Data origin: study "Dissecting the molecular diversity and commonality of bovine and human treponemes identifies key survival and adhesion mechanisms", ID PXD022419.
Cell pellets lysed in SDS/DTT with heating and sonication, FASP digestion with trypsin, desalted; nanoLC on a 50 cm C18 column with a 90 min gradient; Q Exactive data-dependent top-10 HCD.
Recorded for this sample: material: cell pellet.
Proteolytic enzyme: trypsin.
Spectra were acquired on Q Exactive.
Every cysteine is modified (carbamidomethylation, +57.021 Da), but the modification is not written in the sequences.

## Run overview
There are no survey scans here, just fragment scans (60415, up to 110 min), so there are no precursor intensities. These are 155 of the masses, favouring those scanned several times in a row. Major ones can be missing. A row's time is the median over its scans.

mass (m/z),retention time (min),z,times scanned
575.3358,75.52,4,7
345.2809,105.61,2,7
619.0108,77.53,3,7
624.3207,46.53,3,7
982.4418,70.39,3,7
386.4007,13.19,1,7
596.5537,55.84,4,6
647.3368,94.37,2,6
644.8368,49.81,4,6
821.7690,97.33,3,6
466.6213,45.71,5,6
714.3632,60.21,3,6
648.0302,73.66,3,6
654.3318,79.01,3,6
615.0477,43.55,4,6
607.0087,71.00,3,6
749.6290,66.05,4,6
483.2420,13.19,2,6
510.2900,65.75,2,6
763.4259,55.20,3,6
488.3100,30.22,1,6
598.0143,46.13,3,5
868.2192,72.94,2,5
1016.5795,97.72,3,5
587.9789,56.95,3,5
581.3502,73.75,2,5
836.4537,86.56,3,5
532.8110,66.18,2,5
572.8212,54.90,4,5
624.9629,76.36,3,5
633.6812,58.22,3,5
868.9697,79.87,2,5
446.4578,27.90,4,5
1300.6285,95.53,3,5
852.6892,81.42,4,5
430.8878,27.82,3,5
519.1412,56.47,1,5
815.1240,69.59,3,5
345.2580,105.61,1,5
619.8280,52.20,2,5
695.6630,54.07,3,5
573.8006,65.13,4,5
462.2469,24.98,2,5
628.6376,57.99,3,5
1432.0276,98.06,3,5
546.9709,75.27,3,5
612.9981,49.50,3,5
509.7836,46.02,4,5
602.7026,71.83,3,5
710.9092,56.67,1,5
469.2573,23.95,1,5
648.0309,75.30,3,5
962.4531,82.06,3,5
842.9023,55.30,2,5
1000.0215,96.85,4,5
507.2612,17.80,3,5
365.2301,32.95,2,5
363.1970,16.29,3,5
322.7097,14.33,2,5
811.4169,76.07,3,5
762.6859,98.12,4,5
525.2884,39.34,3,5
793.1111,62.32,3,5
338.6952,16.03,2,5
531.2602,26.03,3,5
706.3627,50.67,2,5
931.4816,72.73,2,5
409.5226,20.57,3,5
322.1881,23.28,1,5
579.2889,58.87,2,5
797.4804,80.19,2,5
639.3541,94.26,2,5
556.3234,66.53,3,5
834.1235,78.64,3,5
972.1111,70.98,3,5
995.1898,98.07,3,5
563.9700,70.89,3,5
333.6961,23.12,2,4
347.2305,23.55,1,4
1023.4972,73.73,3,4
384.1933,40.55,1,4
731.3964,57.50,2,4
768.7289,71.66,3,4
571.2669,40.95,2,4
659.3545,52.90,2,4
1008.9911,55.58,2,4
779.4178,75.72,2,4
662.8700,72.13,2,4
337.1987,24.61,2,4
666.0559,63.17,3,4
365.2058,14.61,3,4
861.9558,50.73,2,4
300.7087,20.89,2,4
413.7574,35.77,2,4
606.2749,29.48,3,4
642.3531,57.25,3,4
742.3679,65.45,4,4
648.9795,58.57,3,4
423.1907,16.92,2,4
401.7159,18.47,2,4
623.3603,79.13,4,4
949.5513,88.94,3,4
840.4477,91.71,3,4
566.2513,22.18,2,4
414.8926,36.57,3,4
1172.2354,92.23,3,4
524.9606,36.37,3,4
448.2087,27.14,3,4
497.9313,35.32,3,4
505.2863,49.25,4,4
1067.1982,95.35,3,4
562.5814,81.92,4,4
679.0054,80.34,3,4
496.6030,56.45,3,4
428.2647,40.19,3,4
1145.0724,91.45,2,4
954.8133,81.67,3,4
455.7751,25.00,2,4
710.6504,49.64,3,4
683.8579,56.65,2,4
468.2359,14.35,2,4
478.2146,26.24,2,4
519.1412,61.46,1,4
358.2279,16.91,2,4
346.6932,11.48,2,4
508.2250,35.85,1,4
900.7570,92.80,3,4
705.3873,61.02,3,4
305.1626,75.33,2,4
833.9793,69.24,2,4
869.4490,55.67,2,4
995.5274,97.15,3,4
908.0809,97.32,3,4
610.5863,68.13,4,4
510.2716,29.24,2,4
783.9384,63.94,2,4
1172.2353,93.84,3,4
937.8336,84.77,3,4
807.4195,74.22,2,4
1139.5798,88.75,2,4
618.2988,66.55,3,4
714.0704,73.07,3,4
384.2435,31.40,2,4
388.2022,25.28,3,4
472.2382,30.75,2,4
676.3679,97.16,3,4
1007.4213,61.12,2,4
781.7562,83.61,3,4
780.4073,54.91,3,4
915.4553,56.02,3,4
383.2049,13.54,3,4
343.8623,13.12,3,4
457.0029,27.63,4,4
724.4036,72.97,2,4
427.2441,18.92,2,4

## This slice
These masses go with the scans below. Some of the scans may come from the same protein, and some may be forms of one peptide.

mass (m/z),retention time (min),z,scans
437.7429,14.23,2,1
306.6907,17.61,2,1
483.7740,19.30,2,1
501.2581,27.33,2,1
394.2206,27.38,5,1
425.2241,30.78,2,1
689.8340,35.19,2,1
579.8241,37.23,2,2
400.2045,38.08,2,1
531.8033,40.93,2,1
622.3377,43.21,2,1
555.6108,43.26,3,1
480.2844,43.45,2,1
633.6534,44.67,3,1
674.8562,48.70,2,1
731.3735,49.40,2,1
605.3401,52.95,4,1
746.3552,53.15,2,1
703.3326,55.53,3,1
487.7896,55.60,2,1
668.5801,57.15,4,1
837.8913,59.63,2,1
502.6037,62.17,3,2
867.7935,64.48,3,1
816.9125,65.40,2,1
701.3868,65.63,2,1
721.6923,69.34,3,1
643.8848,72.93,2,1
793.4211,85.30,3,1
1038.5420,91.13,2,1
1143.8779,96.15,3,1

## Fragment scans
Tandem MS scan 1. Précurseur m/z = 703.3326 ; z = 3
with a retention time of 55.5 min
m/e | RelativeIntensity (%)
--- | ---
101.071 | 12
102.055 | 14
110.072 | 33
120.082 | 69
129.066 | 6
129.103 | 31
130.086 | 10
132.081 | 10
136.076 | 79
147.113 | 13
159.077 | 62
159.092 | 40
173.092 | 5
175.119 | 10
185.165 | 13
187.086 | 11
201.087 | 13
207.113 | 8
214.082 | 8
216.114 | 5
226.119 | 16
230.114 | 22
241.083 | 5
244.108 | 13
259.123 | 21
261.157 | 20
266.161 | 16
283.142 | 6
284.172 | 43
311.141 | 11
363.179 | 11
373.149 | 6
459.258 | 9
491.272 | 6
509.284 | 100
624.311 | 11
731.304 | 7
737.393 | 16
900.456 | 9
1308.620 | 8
Identified fragments: 509.284 y4 | 136.076 imm. Y | 120.082 imm. F | 159.077 b2 | 284.172 y2 | 159.092 imm. W | 110.072 imm. H | 129.103 y1-18 | 230.114 b3 | 266.161 y2-18 | 226.119 int(PQ) | 737.393 y6 | 102.055 imm. E | 244.108 int(GW) | 201.087 int(AE) | 147.113 y1 | 101.071 imm. Q | 311.141 int(FY) | 624.311 y5 | 363.179 int(PQH) | 130.086 y1-17 | 900.456 y7 | 731.304 b7 | 373.149 int(EGW) | 491.272 y4-18 | 129.066 int(GA) | 173.092 int(AE-28) | 216.114 int(GW-28)
Proposed peptide: TGAEEGWVSGSFYLDPQHK - 0.99

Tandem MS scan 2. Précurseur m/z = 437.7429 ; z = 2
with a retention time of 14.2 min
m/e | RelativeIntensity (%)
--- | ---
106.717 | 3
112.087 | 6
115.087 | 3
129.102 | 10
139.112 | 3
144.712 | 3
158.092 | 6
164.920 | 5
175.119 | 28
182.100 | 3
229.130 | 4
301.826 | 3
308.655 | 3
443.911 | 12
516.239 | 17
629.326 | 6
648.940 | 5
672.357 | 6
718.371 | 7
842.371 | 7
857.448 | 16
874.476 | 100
Identified fragments: 874.476 precursor | 175.119 y1 | 516.239 b4 | 718.371 y6 | 158.092 y1-17 | 629.326 b5 | 112.087 imm. R-17 | 229.130 y2-17
Proposed peptide: RTEEIAR - 0.98

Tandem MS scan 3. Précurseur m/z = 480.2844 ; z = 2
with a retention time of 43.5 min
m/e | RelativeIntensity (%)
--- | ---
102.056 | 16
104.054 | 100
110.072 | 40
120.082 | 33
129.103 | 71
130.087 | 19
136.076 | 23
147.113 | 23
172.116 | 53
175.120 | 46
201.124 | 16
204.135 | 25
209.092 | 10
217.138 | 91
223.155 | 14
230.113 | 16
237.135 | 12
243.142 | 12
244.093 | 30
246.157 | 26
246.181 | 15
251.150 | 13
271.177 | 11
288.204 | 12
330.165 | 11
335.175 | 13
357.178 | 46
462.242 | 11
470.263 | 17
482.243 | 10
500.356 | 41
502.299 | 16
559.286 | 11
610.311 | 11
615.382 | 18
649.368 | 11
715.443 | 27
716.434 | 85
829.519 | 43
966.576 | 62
Identified fragments: 104.054 imm. M | 217.138 a2 | 129.103 y1-18 | 357.178 int(IEN) | 715.443 y6 | 147.113 y1 | 130.087 y1-17 | 470.263 int(IENI) | 102.056 imm. E | 246.181 y2
Proposed peptide: MIENIIVK - 0.90
Likely also present: MNKVHITDLVLR, 3+, precursor 480.28. Ions: 175.120 y1 | 288.204 y2 | 500.356 y4 | 610.311 b5 | 615.382 y5 | 716.434 y6 | 829.519 y7 | 966.576 y8

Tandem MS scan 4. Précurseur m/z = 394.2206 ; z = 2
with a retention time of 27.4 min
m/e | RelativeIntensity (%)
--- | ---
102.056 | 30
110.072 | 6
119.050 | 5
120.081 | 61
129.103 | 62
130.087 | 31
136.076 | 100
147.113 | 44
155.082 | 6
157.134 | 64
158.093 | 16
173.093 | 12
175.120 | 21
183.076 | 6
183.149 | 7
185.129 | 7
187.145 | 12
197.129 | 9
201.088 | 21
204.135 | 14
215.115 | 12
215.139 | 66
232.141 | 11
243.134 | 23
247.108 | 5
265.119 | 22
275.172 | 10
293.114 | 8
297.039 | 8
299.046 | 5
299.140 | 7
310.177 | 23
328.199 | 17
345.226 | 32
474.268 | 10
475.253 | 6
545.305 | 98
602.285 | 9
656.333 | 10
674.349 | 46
Identified fragments: 545.305 y5 | 215.139 a2 | 674.349 y6 | 345.226 y3 | 102.056 imm. E | 243.134 b2 | 175.120 y1 | 328.199 y3-17 | 158.093 y1-17 | 215.115 y2-17 | 232.141 y2 | 474.268 y4 | 656.333 y6-18
Proposed peptide: LEAELGR - 0.99

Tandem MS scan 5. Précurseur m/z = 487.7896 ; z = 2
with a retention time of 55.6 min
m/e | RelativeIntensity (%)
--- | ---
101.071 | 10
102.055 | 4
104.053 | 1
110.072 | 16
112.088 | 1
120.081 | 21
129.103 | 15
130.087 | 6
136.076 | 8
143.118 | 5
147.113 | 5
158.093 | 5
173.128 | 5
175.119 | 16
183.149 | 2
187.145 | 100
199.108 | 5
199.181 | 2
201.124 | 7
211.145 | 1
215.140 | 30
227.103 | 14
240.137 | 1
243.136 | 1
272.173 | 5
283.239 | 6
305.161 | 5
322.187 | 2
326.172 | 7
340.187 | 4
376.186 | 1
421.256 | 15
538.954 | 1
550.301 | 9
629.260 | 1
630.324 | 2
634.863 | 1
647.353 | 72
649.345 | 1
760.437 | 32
Identified fragments: 187.145 a2 | 647.353 y5 | 760.437 y6 | 215.140 b2 | 120.081 imm. F | 175.119 y1 | 421.256 y3 | 227.103 int(PE) | 550.301 y4 | 326.172 int(PEV) | 199.108 int(PE-28) | 158.093 y1-17 | 305.161 y2-17 | 340.187 int(LPE) | 102.055 imm. E | 630.324 y5-17 | 322.187 y2 | 183.149 int(LP-28) | 112.088 imm. R-17 | 376.186 int(EVF) | 211.145 int(LP)
Proposed peptide: TILPEVFR - 0.99

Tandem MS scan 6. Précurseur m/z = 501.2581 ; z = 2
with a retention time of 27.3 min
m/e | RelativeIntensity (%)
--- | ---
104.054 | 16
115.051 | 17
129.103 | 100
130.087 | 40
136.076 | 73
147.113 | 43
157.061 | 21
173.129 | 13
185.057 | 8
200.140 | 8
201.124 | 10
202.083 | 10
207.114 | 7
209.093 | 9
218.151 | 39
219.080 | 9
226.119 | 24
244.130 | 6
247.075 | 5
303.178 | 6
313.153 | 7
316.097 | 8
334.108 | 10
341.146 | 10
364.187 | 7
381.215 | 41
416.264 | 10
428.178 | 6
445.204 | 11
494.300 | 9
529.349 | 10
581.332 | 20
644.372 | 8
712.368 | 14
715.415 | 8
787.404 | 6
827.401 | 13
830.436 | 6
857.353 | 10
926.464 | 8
Identified fragments: 827.401 b9 | 529.349 y5 | 416.264 y4 | 926.464 y9-18 | 715.415 y7 | 830.436 y8 | 303.178 y3
Proposed peptide: GNDGEIIAGR - 0.90
Likely also present: SNKDKVDMSIYAK, 3+, precursor 500.26. Ions: 147.113 y1 | 202.083 b2 | 218.151 y2 | 381.215 y3 | 445.204 b4 | 494.300 y4 | 581.332 y5 | 787.404 b7

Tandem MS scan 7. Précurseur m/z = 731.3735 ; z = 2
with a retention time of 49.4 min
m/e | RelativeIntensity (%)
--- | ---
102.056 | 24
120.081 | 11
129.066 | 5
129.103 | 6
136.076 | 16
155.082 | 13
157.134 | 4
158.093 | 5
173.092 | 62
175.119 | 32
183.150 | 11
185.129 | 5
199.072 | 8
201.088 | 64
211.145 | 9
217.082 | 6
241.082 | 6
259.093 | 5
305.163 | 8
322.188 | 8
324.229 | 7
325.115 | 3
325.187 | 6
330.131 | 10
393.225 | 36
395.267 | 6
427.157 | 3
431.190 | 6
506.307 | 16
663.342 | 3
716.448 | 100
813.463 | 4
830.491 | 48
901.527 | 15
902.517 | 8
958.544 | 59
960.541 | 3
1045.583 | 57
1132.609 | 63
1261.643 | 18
Identified fragments: 716.448 y6 | 201.088 b2 | 1132.609 y11 | 173.092 a2 | 958.544 y9 | 1045.583 y10 | 830.491 y7 | 393.225 y3 | 175.119 y1 | 102.056 imm. E | 1261.643 y12 | 506.307 y4 | 901.527 y8 | 120.081 imm. F | 183.150 int(PI-28) | 330.131 b3 | 211.145 int(PI) | 322.188 y2 | 199.072 int(ES-18) | 305.163 y2-17 | 324.229 int(PII) | 241.082 int(EE-18) | 217.082 int(ES) | 395.267 int(PIIA) | 325.187 int(NPI) | 158.093 y1-17 | 259.093 int(EE) | 129.066 int(GA) | 185.129 int(IA) | 157.134 int(IA-28) | 813.463 y7-17
Proposed peptide: AEESSGANPIIAFR - 0.99

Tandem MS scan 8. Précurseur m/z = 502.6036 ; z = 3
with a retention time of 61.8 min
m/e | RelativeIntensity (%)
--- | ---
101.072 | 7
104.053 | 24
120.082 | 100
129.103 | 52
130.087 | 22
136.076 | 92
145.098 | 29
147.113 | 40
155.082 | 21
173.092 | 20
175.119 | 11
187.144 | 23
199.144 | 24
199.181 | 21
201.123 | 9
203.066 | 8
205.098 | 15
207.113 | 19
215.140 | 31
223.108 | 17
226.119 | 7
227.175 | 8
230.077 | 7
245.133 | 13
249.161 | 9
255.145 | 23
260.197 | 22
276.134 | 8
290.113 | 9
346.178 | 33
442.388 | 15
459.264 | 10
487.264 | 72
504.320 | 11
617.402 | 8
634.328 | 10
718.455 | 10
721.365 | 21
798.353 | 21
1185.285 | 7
Identified fragments: 129.103 y1-18 | 147.113 y1 | 346.178 int(TLM) | 145.098 a2 | 104.053 imm. M | 187.144 y3^2+ | 130.087 y1-17 | 260.197 y2 | 155.082 b2-18 | 173.092 b2 | 504.320 y4 | 718.455 y6 | 459.264 int(LTLM) | 617.402 y5 | 226.119 b3-18
Proposed peptide: ATASDNDLTLMLIK - 0.99

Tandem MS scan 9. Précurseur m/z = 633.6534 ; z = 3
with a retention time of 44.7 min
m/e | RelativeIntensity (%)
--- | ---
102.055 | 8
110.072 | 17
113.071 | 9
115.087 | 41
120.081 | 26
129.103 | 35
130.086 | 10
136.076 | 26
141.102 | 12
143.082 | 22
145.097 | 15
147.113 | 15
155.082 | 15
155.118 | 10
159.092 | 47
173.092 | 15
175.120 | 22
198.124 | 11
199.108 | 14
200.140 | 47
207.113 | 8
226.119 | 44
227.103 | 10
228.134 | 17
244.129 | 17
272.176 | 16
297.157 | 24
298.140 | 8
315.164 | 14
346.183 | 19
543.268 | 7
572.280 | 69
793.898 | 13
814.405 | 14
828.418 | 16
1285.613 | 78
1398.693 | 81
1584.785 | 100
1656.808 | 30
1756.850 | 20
Identified fragments: 1584.785 y13 | 1398.693 y12 | 1285.613 y11 | 572.280 y5 | 159.092 imm. W | 226.119 b3-18 | 115.087 a2 | 297.157 b4-18 | 143.082 b2 | 175.120 y1 | 1756.850 y15 | 346.183 y3 | 244.129 b3 | 828.418 y14^2+ | 173.092 int(AT) | 145.097 int(AT-28) | 155.082 int(AT-18) | 199.108 int(EP-28) | 315.164 b4 | 814.405 b8 | 227.103 int(EP) | 102.055 imm. E | 543.268 b10^2+
Proposed peptide: AATAWLAERDIEPENGR - 0.99

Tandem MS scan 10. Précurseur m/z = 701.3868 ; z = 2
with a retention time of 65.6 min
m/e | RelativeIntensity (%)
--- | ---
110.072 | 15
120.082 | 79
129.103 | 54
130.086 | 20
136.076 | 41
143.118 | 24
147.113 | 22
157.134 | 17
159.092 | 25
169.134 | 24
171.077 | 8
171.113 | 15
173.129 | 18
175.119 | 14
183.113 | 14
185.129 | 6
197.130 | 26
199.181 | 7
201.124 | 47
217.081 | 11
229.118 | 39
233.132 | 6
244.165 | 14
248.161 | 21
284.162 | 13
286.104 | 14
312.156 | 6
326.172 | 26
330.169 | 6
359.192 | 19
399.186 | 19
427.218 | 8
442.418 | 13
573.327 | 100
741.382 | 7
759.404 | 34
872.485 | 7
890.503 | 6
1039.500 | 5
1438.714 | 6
Identified fragments: 573.327 y5 | 129.103 y1-18 | 201.124 a2 | 229.118 b2 | 759.404 y6 | 326.172 int(PVE) | 197.130 int(PV) | 159.092 imm. W | 169.134 int(PV-28) | 147.113 y1 | 248.161 y2 | 130.086 y1-17 | 359.192 y3-18 | 399.186 b4-18 | 217.081 int(DT) | 427.218 int(PVET) | 872.485 y7 | 312.156 b3-18 | 330.169 b3
Proposed peptide: IDTSLLWPVETK - 0.99

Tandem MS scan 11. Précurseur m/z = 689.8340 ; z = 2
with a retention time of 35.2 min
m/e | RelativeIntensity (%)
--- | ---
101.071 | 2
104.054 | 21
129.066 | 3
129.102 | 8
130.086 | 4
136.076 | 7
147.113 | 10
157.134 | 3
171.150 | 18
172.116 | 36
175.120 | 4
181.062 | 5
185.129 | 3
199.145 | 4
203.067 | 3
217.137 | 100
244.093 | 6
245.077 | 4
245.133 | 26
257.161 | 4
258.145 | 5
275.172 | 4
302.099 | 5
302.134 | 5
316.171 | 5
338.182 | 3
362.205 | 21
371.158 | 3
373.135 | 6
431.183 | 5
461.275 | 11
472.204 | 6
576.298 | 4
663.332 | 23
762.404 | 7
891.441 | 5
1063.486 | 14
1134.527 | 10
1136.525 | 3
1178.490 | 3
Identified fragments: 217.137 a2 | 245.133 b2 | 663.332 y6 | 362.205 y3 | 104.054 imm. M | 1063.486 y10 | 461.275 y4 | 147.113 y1 | 1134.527 y11 | 129.102 y1-18 | 762.404 y7 | 244.093 int(AGD) | 373.135 int(AGDE) | 891.441 y8 | 302.099 int(GDE) | 316.171 b3 | 258.145 y2-17 | 302.134 int(VSD) | 576.298 y5 | 130.086 y1-17 | 257.161 y2-18 | 275.172 y2 | 245.077 int(DE) | 157.134 int(LA-28) | 203.067 int(SD) | 185.129 int(LA) | 129.066 int(AG) | 101.071 imm. Q
Proposed peptide: MLAGDEVSDVSQK - 0.99

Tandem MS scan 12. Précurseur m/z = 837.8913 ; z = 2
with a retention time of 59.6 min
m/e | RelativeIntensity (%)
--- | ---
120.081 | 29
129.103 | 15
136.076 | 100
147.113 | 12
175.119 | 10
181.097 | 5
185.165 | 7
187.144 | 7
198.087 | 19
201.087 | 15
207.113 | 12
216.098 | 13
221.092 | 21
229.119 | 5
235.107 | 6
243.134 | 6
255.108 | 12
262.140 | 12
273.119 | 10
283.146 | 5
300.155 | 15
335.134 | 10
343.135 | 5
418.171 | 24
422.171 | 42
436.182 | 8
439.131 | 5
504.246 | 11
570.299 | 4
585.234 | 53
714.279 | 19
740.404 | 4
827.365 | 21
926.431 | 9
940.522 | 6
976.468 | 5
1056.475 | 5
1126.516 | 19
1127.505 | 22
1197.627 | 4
Identified fragments: 136.076 imm. Y | 585.234 y4 | 422.171 y3 | 418.171 b4-18 | 221.092 b2 | 827.365 y6 | 1126.516 y9 | 714.279 y5 | 198.087 int(NT-18) | 129.103 y1-18 | 300.155 int(AEV) | 201.087 int(AE) | 216.098 int(NT) | 147.113 y1 | 255.108 int(GNT-18) | 262.140 y2 | 273.119 int(GNT) | 335.134 b3 | 926.431 y7 | 436.182 b4 | 243.134 int(LE) | 439.131 int(YCD) | 229.119 int(EV)
Proposed peptide: YGNTIAEVLEYCDK - 0.99

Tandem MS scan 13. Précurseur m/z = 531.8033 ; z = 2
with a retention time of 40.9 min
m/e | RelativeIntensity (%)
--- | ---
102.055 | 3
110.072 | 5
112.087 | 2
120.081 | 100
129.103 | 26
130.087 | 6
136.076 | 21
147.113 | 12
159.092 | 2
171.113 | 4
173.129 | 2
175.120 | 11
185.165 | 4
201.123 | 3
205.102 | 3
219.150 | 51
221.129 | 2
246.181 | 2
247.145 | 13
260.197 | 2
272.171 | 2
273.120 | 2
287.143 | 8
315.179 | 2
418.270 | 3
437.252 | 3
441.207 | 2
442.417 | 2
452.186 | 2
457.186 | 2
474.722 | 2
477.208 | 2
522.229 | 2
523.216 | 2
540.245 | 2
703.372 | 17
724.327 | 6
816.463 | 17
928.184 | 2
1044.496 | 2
Identified fragments: 120.081 imm. F | 219.150 a2 | 129.103 y1-18 | 703.372 y7 | 816.463 y8 | 247.145 b2 | 147.113 y1 | 130.087 y1-17 | 171.113 int(LG) | 418.270 y4 | 260.197 y2 | 273.120 int(NSA)
Proposed peptide: FVLGNNSALK - 0.99

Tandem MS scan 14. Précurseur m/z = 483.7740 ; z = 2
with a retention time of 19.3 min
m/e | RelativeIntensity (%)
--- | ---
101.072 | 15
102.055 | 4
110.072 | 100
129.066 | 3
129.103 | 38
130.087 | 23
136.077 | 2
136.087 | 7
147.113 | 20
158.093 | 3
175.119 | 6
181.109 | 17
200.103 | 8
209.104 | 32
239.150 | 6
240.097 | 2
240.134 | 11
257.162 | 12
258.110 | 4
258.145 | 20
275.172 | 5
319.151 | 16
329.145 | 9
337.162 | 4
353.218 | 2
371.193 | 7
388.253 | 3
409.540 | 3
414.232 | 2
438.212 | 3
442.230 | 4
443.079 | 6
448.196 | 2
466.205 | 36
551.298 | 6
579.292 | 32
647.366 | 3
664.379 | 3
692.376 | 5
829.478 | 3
Identified fragments: 110.072 imm. H | 129.103 y1-18 | 466.205 b4 | 209.104 b2 | 579.292 b5 | 130.087 y1-17 | 258.145 y2-17 | 147.113 y1 | 181.109 a2 | 319.151 b3-18 | 101.072 imm. Q | 257.162 y2-18 | 329.145 int(AQE) | 200.103 int(AQ) | 371.193 int(QEL) | 551.298 a5 | 692.376 b6 | 275.172 y2 | 258.110 int(QE) | 442.230 int(AQEL) | 337.162 b3 | 102.055 imm. E | 388.253 y3 | 829.478 y7 | 664.379 a6 | 438.212 a4 | 240.097 int(QE-18) | 448.196 b4-18
Proposed peptide: HAQELLQK - 0.99

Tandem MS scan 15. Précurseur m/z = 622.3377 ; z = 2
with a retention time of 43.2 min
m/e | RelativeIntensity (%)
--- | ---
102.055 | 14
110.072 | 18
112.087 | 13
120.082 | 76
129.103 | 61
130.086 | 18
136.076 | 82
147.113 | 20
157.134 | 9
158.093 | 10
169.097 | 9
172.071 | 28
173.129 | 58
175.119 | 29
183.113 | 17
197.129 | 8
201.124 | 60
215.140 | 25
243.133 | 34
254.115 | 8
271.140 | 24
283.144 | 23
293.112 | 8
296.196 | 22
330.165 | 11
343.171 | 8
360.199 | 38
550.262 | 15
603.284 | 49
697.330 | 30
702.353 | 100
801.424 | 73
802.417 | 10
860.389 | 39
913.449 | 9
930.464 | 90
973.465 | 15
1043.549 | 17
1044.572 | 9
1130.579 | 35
Identified fragments: 702.353 y7 | 930.464 y9 | 801.424 y8 | 201.124 b2 | 173.129 a2 | 603.284 y6 | 360.199 y4 | 1130.579 y11 | 243.133 int(IE) | 175.119 y1 | 215.140 int(IE-28) | 296.196 b3-18 | 183.113 b2-18 | 1043.549 y10 | 102.055 imm. E | 112.087 imm. R-17 | 330.165 int(SIE) | 158.093 y1-17 | 343.171 y4-17
Proposed peptide: ISIEVVNEAGGR - 0.99

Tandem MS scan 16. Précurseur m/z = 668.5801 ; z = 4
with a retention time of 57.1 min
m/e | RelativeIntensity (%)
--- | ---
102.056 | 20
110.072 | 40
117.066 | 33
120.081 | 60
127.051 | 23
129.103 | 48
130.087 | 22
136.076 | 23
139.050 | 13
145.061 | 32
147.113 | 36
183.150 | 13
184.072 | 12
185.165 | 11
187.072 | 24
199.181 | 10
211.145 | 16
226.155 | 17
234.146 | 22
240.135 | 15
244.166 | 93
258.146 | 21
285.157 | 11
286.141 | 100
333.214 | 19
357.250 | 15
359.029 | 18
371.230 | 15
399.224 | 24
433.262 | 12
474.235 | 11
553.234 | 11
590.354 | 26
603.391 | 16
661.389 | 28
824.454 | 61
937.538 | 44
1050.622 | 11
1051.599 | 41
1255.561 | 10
Identified fragments: 120.081 imm. F | 129.103 y1-18 | 147.113 y1 | 145.061 a2 | 136.076 imm. Y | 130.087 y1-17 | 102.056 imm. E | 603.391 y5
Proposed peptide: DGEGFKYNKDNELELSDNPLFVK - 0.60 / none of these - 0.40

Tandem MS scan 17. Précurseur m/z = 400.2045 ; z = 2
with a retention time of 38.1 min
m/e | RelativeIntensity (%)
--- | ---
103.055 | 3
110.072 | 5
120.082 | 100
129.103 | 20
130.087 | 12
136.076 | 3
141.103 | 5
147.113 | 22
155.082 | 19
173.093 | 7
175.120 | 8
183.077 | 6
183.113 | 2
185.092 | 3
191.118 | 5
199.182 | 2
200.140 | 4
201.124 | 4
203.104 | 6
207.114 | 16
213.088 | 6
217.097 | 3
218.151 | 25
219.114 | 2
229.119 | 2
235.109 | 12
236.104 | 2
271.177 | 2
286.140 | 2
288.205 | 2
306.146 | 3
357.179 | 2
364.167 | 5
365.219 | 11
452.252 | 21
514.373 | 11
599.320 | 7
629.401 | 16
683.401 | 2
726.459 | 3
Identified fragments: 120.082 imm. F | 218.151 y2 | 147.113 y1 | 452.252 y4 | 129.103 y1-18 | 207.114 int(FS-28) | 130.087 y1-17 | 235.109 int(FS) | 365.219 y3 | 173.093 a2 | 599.320 y5 | 183.077 b2-18 | 191.118 int(AF-28) | 200.140 y2-18 | 201.124 y2-17 | 217.097 int(FS-18) | 306.146 int(AFS) | 219.114 int(AF)
Proposed peptide: EAFSFAK - 0.99

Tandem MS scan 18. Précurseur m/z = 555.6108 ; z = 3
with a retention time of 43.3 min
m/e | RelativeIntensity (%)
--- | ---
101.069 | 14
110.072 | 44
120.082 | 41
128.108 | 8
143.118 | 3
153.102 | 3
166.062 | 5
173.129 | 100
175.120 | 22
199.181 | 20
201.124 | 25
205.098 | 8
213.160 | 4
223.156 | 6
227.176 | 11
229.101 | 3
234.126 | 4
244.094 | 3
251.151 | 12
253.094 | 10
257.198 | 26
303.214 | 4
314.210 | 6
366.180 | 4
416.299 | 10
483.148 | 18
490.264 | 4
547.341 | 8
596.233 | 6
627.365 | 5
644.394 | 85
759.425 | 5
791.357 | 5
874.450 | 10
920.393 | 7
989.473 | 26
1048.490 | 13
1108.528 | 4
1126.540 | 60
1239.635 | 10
Identified fragments: 120.082 imm. F | 175.120 y1 | 1048.490 y9 | 205.098 b2 | 920.393 y8 | 791.357 y7 | 490.264 y4
Proposed peptide: FGEGIIKEGEDESVR - 0.90
Likely also present: TVLILHDDDPMLKR, 3+, precursor 555.97. Ions: 201.124 b2 | 303.214 y2 | 314.210 b3 | 416.299 y3 | 547.341 y4 | 644.394 y5 | 759.425 y6 | 874.450 y7 | 989.473 y8 | 1126.540 y9

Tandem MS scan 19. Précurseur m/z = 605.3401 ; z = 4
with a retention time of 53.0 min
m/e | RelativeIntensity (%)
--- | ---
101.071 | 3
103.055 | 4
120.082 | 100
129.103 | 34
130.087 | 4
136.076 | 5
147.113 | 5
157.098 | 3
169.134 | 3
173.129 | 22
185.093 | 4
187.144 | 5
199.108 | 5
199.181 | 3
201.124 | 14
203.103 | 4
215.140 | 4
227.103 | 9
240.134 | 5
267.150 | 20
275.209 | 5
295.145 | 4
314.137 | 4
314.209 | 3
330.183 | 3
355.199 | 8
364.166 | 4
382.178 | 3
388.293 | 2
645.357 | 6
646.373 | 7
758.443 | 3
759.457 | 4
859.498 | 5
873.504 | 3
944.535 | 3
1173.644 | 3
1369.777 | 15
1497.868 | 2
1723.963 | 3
Identified fragments: 120.082 imm. F | 129.103 y1-18 | 173.129 int(SL-28) | 267.150 a2 | 1369.777 y12 | 201.124 int(SL) | 227.103 int(PE) | 355.199 int(PEK) | 646.373 y5 | 199.108 int(PE-28) | 275.209 y2 | 147.113 y1 | 314.137 int(SPE) | 364.166 b3-18 | 759.457 y6 | 295.145 b2 | 130.087 y1-17 | 185.093 int(SP) | 873.504 y7 | 1173.644 y10 | 314.209 int(SLI) | 101.071 imm. Q | 382.178 b3 | 157.098 int(SP-28) | 944.535 y8 | 1723.963 y15 | 388.293 y3 | 1497.868 y13
Proposed peptide: FFSLISPEKPVTQANIEEIKK - 0.99

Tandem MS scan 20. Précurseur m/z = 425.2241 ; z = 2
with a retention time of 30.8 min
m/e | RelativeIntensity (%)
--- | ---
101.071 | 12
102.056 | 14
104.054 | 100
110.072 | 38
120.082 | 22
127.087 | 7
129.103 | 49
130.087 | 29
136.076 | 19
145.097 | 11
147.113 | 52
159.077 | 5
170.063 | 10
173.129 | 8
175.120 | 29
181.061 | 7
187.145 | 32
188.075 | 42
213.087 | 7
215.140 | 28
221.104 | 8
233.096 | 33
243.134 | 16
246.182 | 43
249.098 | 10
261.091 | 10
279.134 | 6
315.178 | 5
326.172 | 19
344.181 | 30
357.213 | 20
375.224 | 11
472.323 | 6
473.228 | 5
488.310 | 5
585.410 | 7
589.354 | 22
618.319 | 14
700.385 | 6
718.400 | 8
Identified fragments: 104.054 imm. M | 147.113 y1 | 129.103 y1-18 | 246.182 y2 | 233.096 a2 | 187.145 int(TL-28) | 344.181 int(ETL) | 130.087 y1-17 | 215.140 int(TL) | 589.354 y5 | 357.213 y3-18 | 326.172 int(ETL-18) | 243.134 int(LE) | 102.056 imm. E | 375.224 y3 | 261.091 b2 | 718.400 y6 | 700.385 y6-18 | 488.310 y4 | 473.228 int(ETLE)
Proposed peptide: METLEVK - 0.99

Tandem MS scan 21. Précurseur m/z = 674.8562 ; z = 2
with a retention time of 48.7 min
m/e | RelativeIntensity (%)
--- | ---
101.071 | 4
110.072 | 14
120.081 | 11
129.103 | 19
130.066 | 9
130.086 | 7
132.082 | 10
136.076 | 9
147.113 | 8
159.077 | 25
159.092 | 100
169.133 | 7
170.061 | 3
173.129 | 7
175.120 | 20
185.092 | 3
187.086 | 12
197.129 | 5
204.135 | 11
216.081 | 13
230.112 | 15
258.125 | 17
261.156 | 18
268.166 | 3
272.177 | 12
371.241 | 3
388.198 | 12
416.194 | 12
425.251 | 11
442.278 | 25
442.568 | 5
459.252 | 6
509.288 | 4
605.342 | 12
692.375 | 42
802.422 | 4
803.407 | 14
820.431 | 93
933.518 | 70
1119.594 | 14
Identified fragments: 159.092 imm. W | 820.431 y7 | 933.518 y8 | 692.375 y6 | 159.077 b2 | 442.278 y4 | 175.120 y1 | 258.125 int(AW) | 230.112 b3 | 803.407 y7-17 | 1119.594 y9 | 605.342 y5 | 416.194 b4 | 388.198 a4 | 425.251 y4-17 | 136.076 imm. Y | 169.133 int(PV-28) | 197.129 int(PV) | 802.422 y7-18 | 101.071 imm. Q | 268.166 int(PVA)
Proposed peptide: SAAWIQSYPVAR - 0.99

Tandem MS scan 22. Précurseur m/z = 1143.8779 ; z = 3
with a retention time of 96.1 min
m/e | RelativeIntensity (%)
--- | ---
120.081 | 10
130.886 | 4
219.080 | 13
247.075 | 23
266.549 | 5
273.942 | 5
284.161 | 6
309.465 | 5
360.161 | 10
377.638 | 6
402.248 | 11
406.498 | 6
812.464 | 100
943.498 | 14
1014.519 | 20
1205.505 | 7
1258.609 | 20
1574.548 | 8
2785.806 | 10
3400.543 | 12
Identified fragments: 812.464 y7 | 247.075 b2 | 1258.609 y11 | 943.498 y8 | 219.080 a2 | 402.248 y3 | 360.161 b3 | 120.081 imm. F
Proposed peptide: DMIFEFGNDGFAGILQDTSLDEAMPLAENLR - 0.60 / none of these - 0.40

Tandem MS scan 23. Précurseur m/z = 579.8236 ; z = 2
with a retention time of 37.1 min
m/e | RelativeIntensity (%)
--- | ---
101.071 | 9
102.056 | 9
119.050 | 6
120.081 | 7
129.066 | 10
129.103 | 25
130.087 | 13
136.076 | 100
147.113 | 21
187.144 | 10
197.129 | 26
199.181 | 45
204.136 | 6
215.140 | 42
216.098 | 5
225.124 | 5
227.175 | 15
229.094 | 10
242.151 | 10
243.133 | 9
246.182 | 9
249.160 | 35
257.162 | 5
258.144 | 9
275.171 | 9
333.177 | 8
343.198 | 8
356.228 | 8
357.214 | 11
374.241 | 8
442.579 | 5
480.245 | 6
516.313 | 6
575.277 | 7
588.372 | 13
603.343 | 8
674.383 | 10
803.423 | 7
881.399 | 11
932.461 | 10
Identified fragments: 199.181 a2 | 129.103 y1-18 | 147.113 y1 | 227.175 b2 | 130.087 y1-17 | 932.461 y9 | 242.151 int(GAL) | 674.383 y7 | 258.144 y2-17 | 102.056 imm. E | 275.171 y2 | 101.071 imm. Q | 603.343 y6 | 803.423 y8 | 516.313 y5 | 257.162 y2-18 | 216.098 int(ASG)
Proposed peptide: LLEEASGALQK - 0.99

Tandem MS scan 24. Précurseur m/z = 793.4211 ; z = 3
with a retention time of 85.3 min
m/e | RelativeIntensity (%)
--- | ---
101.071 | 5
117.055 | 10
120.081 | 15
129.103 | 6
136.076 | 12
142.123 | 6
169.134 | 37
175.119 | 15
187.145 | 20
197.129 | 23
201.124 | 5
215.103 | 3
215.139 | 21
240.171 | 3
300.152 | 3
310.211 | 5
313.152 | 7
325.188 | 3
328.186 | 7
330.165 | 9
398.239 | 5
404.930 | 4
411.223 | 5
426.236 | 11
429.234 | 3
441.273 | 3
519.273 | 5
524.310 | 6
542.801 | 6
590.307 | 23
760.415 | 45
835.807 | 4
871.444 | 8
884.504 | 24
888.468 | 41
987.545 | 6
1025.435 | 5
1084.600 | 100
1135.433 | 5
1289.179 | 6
Identified fragments: no ion series assigned
Proposed peptide: unidentified

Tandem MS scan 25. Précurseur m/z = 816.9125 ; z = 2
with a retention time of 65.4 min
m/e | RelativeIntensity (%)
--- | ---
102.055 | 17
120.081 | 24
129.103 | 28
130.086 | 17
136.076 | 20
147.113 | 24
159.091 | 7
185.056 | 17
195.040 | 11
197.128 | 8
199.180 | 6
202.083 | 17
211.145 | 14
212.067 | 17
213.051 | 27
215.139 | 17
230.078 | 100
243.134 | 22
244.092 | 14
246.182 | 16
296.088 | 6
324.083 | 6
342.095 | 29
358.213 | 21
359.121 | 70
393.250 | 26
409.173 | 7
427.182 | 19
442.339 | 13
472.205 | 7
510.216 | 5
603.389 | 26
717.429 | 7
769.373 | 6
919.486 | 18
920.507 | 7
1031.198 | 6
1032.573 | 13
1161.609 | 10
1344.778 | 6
Identified fragments: 230.078 b2 | 359.121 b3 | 342.095 b3-17 | 129.103 y1-18 | 213.051 b2-17 | 393.250 y3 | 603.389 y5 | 147.113 y1 | 120.081 imm. F | 243.134 int(EL) | 358.213 int(PLF) | 919.486 y8 | 215.139 int(EL-28) | 130.086 y1-17 | 202.083 a2 | 102.055 imm. E | 212.067 b2-18 | 246.182 y2 | 211.145 int(PL) | 244.092 int(NE) | 1032.573 y9 | 1161.609 y10 | 717.429 y6 | 472.205 b4
Proposed peptide: DNELELSDNPLFVK - 0.99

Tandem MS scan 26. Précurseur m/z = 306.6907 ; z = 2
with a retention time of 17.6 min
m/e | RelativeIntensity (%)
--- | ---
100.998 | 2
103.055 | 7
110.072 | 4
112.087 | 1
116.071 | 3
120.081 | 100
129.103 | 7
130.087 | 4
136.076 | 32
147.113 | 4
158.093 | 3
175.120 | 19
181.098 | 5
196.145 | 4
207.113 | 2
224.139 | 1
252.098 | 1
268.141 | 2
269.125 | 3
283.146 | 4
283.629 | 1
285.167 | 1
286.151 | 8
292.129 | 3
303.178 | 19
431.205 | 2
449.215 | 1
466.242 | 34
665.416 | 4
Identified fragments: no ion series assigned
Proposed peptide: none found

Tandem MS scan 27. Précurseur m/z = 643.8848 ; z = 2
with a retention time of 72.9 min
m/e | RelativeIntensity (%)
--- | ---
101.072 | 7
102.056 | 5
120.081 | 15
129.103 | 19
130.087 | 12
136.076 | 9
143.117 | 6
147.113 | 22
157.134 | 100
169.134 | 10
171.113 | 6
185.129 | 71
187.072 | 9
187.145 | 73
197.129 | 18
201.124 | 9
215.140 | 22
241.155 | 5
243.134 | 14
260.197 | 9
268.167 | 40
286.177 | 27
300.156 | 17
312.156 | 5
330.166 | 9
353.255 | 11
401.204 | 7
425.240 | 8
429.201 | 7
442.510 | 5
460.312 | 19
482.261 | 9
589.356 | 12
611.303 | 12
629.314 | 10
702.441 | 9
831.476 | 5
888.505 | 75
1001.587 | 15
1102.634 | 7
Identified fragments: 157.134 a2 | 888.505 y8 | 187.145 int(LT-28) | 185.129 b2 | 268.167 b3-18 | 286.177 b3 | 147.113 y1 | 215.140 int(LT) | 129.103 y1-18 | 460.312 y4 | 197.129 int(LT-18) | 300.156 int(LGE) | 1001.587 y9 | 243.134 int(EL) | 130.087 y1-17 | 589.356 y5 | 702.441 y6 | 187.072 int(GE) | 260.197 y2 | 330.166 int(LES) | 201.124 int(SL) | 1102.634 y10 | 429.201 int(GELE) | 401.204 int(TLGE) | 143.117 int(LG-28) | 171.113 int(LG) | 102.056 imm. E | 831.476 y7 | 312.156 int(LES-18)
Proposed peptide: ALTLGELESLIK - 0.99

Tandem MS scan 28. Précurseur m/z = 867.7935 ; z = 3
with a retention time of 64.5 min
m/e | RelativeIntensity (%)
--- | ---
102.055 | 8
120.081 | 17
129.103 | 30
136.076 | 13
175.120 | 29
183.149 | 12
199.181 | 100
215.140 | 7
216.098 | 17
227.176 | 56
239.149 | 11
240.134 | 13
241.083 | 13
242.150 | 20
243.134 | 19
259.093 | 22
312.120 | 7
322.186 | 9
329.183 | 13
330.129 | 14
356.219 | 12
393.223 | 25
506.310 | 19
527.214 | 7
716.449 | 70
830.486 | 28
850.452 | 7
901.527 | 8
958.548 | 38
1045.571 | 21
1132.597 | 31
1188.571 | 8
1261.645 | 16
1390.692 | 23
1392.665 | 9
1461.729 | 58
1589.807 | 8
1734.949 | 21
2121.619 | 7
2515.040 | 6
Against scan 7, the neutral mass is about 1139.63 Da heavier. Recurring here: scan 7's y4, y6, y7, y8, y9, y10, y11 and y12.
Identified fragments: 199.181 a2 | 716.449 y6 | 1461.729 y14 | 227.176 b2 | 958.548 y9 | 1132.597 y11 | 175.120 y1 | 830.486 y7 | 393.223 y3 | 1390.692 y13 | 259.093 int(EE) | 1045.571 y10 | 242.150 int(LQ) | 243.134 int(LE) | 506.310 y4 | 216.098 int(ASG) | 120.081 imm. F | 1261.645 y12 | 330.129 int(EEA) | 241.083 int(EE-18) | 329.183 int(KAE) | 356.219 b3 | 322.186 y2 | 1589.807 y15 | 102.055 imm. E | 901.527 y8 | 215.140 int(LE-28) | 312.120 int(EEA-18) | 850.452 y16-18^2+
Proposed peptide: LLEEASGALQKAEESSGANPIIAFR - 0.99

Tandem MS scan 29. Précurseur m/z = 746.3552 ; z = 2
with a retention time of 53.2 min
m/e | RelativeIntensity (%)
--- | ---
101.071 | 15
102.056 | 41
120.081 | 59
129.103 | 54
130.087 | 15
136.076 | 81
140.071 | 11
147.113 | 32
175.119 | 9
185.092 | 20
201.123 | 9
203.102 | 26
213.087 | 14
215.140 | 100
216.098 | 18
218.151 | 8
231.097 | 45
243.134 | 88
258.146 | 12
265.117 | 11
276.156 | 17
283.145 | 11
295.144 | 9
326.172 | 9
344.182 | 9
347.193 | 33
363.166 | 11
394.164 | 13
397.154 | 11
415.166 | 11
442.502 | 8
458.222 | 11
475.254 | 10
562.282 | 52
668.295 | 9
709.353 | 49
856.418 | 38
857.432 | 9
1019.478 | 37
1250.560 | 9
Identified fragments: 215.140 a2 | 243.134 b2 | 136.076 imm. Y | 120.081 imm. F | 129.103 y1-18 | 562.282 y5 | 709.353 y6 | 231.097 int(ET) | 102.056 imm. E | 856.418 y7 | 1019.478 y8 | 347.193 y3 | 147.113 y1 | 203.102 int(ET-28) | 216.098 int(SQ) | 276.156 y2 | 101.071 imm. Q | 130.087 y1-17 | 213.087 int(ET-18) | 394.164 int(TEY) | 258.146 y2-18 | 363.166 int(FSQ) | 458.222 y4-17 | 475.254 y4 | 344.182 b3 | 326.172 b3-18 | 295.144 int(FF)
Proposed peptide: IETEYFFSQAEK - 0.99

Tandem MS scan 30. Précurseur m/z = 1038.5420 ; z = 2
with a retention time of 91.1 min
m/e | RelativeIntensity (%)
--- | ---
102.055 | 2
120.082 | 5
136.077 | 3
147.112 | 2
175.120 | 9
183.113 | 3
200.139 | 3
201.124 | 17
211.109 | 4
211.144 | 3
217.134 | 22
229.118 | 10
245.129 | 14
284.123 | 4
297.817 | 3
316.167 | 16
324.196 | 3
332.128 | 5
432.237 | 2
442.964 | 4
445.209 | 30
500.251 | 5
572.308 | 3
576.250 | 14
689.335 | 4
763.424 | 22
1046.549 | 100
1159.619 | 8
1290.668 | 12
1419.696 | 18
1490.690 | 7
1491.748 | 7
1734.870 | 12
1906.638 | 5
Identified fragments: 1046.549 y9 | 445.209 int(PFAE) | 217.134 int(PF-28) | 763.424 y6 | 1419.696 y12 | 201.124 a2 | 316.167 int(PFA) | 245.129 int(PF) | 576.250 int(PFAEM) | 1290.668 y11 | 1734.870 y15 | 229.118 b2 | 175.120 y1 | 1159.619 y10 | 120.082 imm. F | 332.128 int(AEM) | 689.335 int(PFAEMI) | 211.109 b2-18 | 284.123 int(PAD) | 211.144 int(LP) | 324.196 b3-18 | 102.055 a1 | 432.237 y3
Proposed peptide: EVLPFAEMIPADAFLWAR - 0.99

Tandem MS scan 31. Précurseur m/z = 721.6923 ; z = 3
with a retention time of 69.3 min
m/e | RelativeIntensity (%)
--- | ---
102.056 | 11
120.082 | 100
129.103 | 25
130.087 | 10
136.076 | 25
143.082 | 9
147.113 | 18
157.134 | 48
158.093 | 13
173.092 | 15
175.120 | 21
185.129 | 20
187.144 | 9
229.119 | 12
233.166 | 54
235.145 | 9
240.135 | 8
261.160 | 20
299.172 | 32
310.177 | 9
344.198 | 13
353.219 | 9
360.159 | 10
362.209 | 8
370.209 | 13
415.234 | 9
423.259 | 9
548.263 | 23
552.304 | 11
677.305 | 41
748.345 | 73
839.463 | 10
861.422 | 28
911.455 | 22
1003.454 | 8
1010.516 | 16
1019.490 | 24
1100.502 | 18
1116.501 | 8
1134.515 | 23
Identified fragments: 120.082 imm. F | 748.345 y6 | 157.134 a2 | 677.305 y5 | 299.172 b3 | 861.422 y7 | 1019.490 y9 | 1134.515 y10 | 548.263 y4 | 175.120 y1 | 185.129 b2 | 158.093 y1-17 | 370.209 b4 | 229.119 int(ID) | 102.056 imm. E | 143.082 int(AA) | 1116.501 y10-18
Proposed peptide: AINAFGAAAEIDGTLAENMQR - 0.99
Likely also present: LFTAVEMVELYK, 2+, precursor 721.89. Ions: 147.113 y1 | 261.160 b2 | 310.177 y2 | 362.209 b3 | 423.259 y3 | 552.304 y4 | 911.455 y7

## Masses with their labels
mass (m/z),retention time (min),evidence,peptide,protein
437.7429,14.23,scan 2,RTEEIAR,recN
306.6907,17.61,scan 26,no label,-
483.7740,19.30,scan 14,HAQELLQK,recN
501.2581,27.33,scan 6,GNDGEIIAGR,DUF4954 family protein (A0AAE6ITQ0)
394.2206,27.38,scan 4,LEAELGR,Diguanylate cyclase (GGDEF) domain protein (A0A0B7GT23)
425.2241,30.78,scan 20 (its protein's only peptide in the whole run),METLEVK,scpA (rests on one peptide)
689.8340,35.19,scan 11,MLAGDEVSDVSQK,recN
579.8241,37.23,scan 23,LLEEASGALQK,Diguanylate cyclase (GGDEF) domain protein (A0A0B7GT23)
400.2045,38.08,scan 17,EAFSFAK,Diguanylate cyclase (GGDEF) domain protein (A0A0B7GT23)
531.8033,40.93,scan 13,FVLGNNSALK,DUF4954 family protein (A0AAE6ITQ0)
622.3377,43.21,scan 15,ISIEVVNEAGGR,DUF4954 family protein (A0AAE6ITQ0)
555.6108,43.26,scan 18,FGEGIIKEGEDESVR,DUF4954 family protein (A0AAE6ITQ0)
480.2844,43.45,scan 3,MIENIIVK,recN
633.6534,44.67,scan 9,AATAWLAERDIEPENGR,recN
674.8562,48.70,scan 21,SAAWIQSYPVAR,recN
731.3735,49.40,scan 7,AEESSGANPIIAFR,Diguanylate cyclase (GGDEF) domain protein (A0A0B7GT23)
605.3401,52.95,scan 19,FFSLISPEKPVTQANIEEIKK,Diguanylate cyclase (GGDEF) domain protein (A0A0B7GT23)
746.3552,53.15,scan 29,IETEYFFSQAEK,DUF4954 family protein (A0AAE6ITQ0)
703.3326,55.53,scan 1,TGAEEGWVSGSFYLDPQHK,recN
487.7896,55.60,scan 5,TILPEVFR,Flagellar motor switch protein FliG (A0A0B7GRG0)
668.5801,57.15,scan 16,DGEGFKYNKDNELELSDNPLFVK (uncertain),"Diguanylate cyclase (GGDEF) domain protein (A0A0B7GT23), if the peptide is right"
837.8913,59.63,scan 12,YGNTIAEVLEYCDK,recN
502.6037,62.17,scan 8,ATASDNDLTLMLIK,Diguanylate cyclase (GGDEF) domain protein (A0A0B7GT23)
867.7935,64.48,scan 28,LLEEASGALQKAEESSGANPIIAFR,Diguanylate cyclase (GGDEF) domain protein (A0A0B7GT23)
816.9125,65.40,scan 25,DNELELSDNPLFVK,Diguanylate cyclase (GGDEF) domain protein (A0A0B7GT23)
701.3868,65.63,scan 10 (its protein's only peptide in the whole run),IDTSLLWPVETK,LysM domain protein (A0A0B7GU97) (rests on one peptide)
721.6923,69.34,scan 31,AINAFGAAAEIDGTLAENMQR,recN
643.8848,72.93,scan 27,ALTLGELESLIK,DUF4954 family protein (A0AAE6ITQ0)
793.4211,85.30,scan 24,no label,-
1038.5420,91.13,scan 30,EVLPFAEMIPADAFLWAR,DUF4954 family protein (A0AAE6ITQ0)
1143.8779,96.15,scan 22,DMIFEFGNDGFAGILQDTSLDEAMPLAENLR (uncertain),"Diguanylate cyclase (GGDEF) domain protein (A0A0B7GT23), if the peptide is right"

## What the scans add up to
- Scans 1, 2, 3, 9, 11, 12, 14, 21 and 31: 9 peptides of DNA repair protein RecN (recN, A0A0B7GVC1, Treponema phagedenis). These scans cover residues 1-8, 57-92, 105-116, 249-269, 315-328 and 531-558 of its 562 residues.
- Scans 4, 7, 8, 17, 19, 23, 25 and 28: 8 peptides of Diguanylate cyclase (GGDEF) domain protein (FUT82_10850, A0A0B7GT23, Treponema phagedenis). These scans cover residues 50-70, 105-118, 224-230, 314-334 and 422-446 of its 452 residues. Scans 16 and 22 may belong here too.
- Scans 6, 13, 15, 18, 27, 29 and 30: 7 peptides of DUF4954 family protein (FUT82_06835, A0AAE6ITQ0, Treponema phagedenis). These scans cover residues 49-60, 159-203, 302-311, 375-384 and 712-723 of its 726 residues.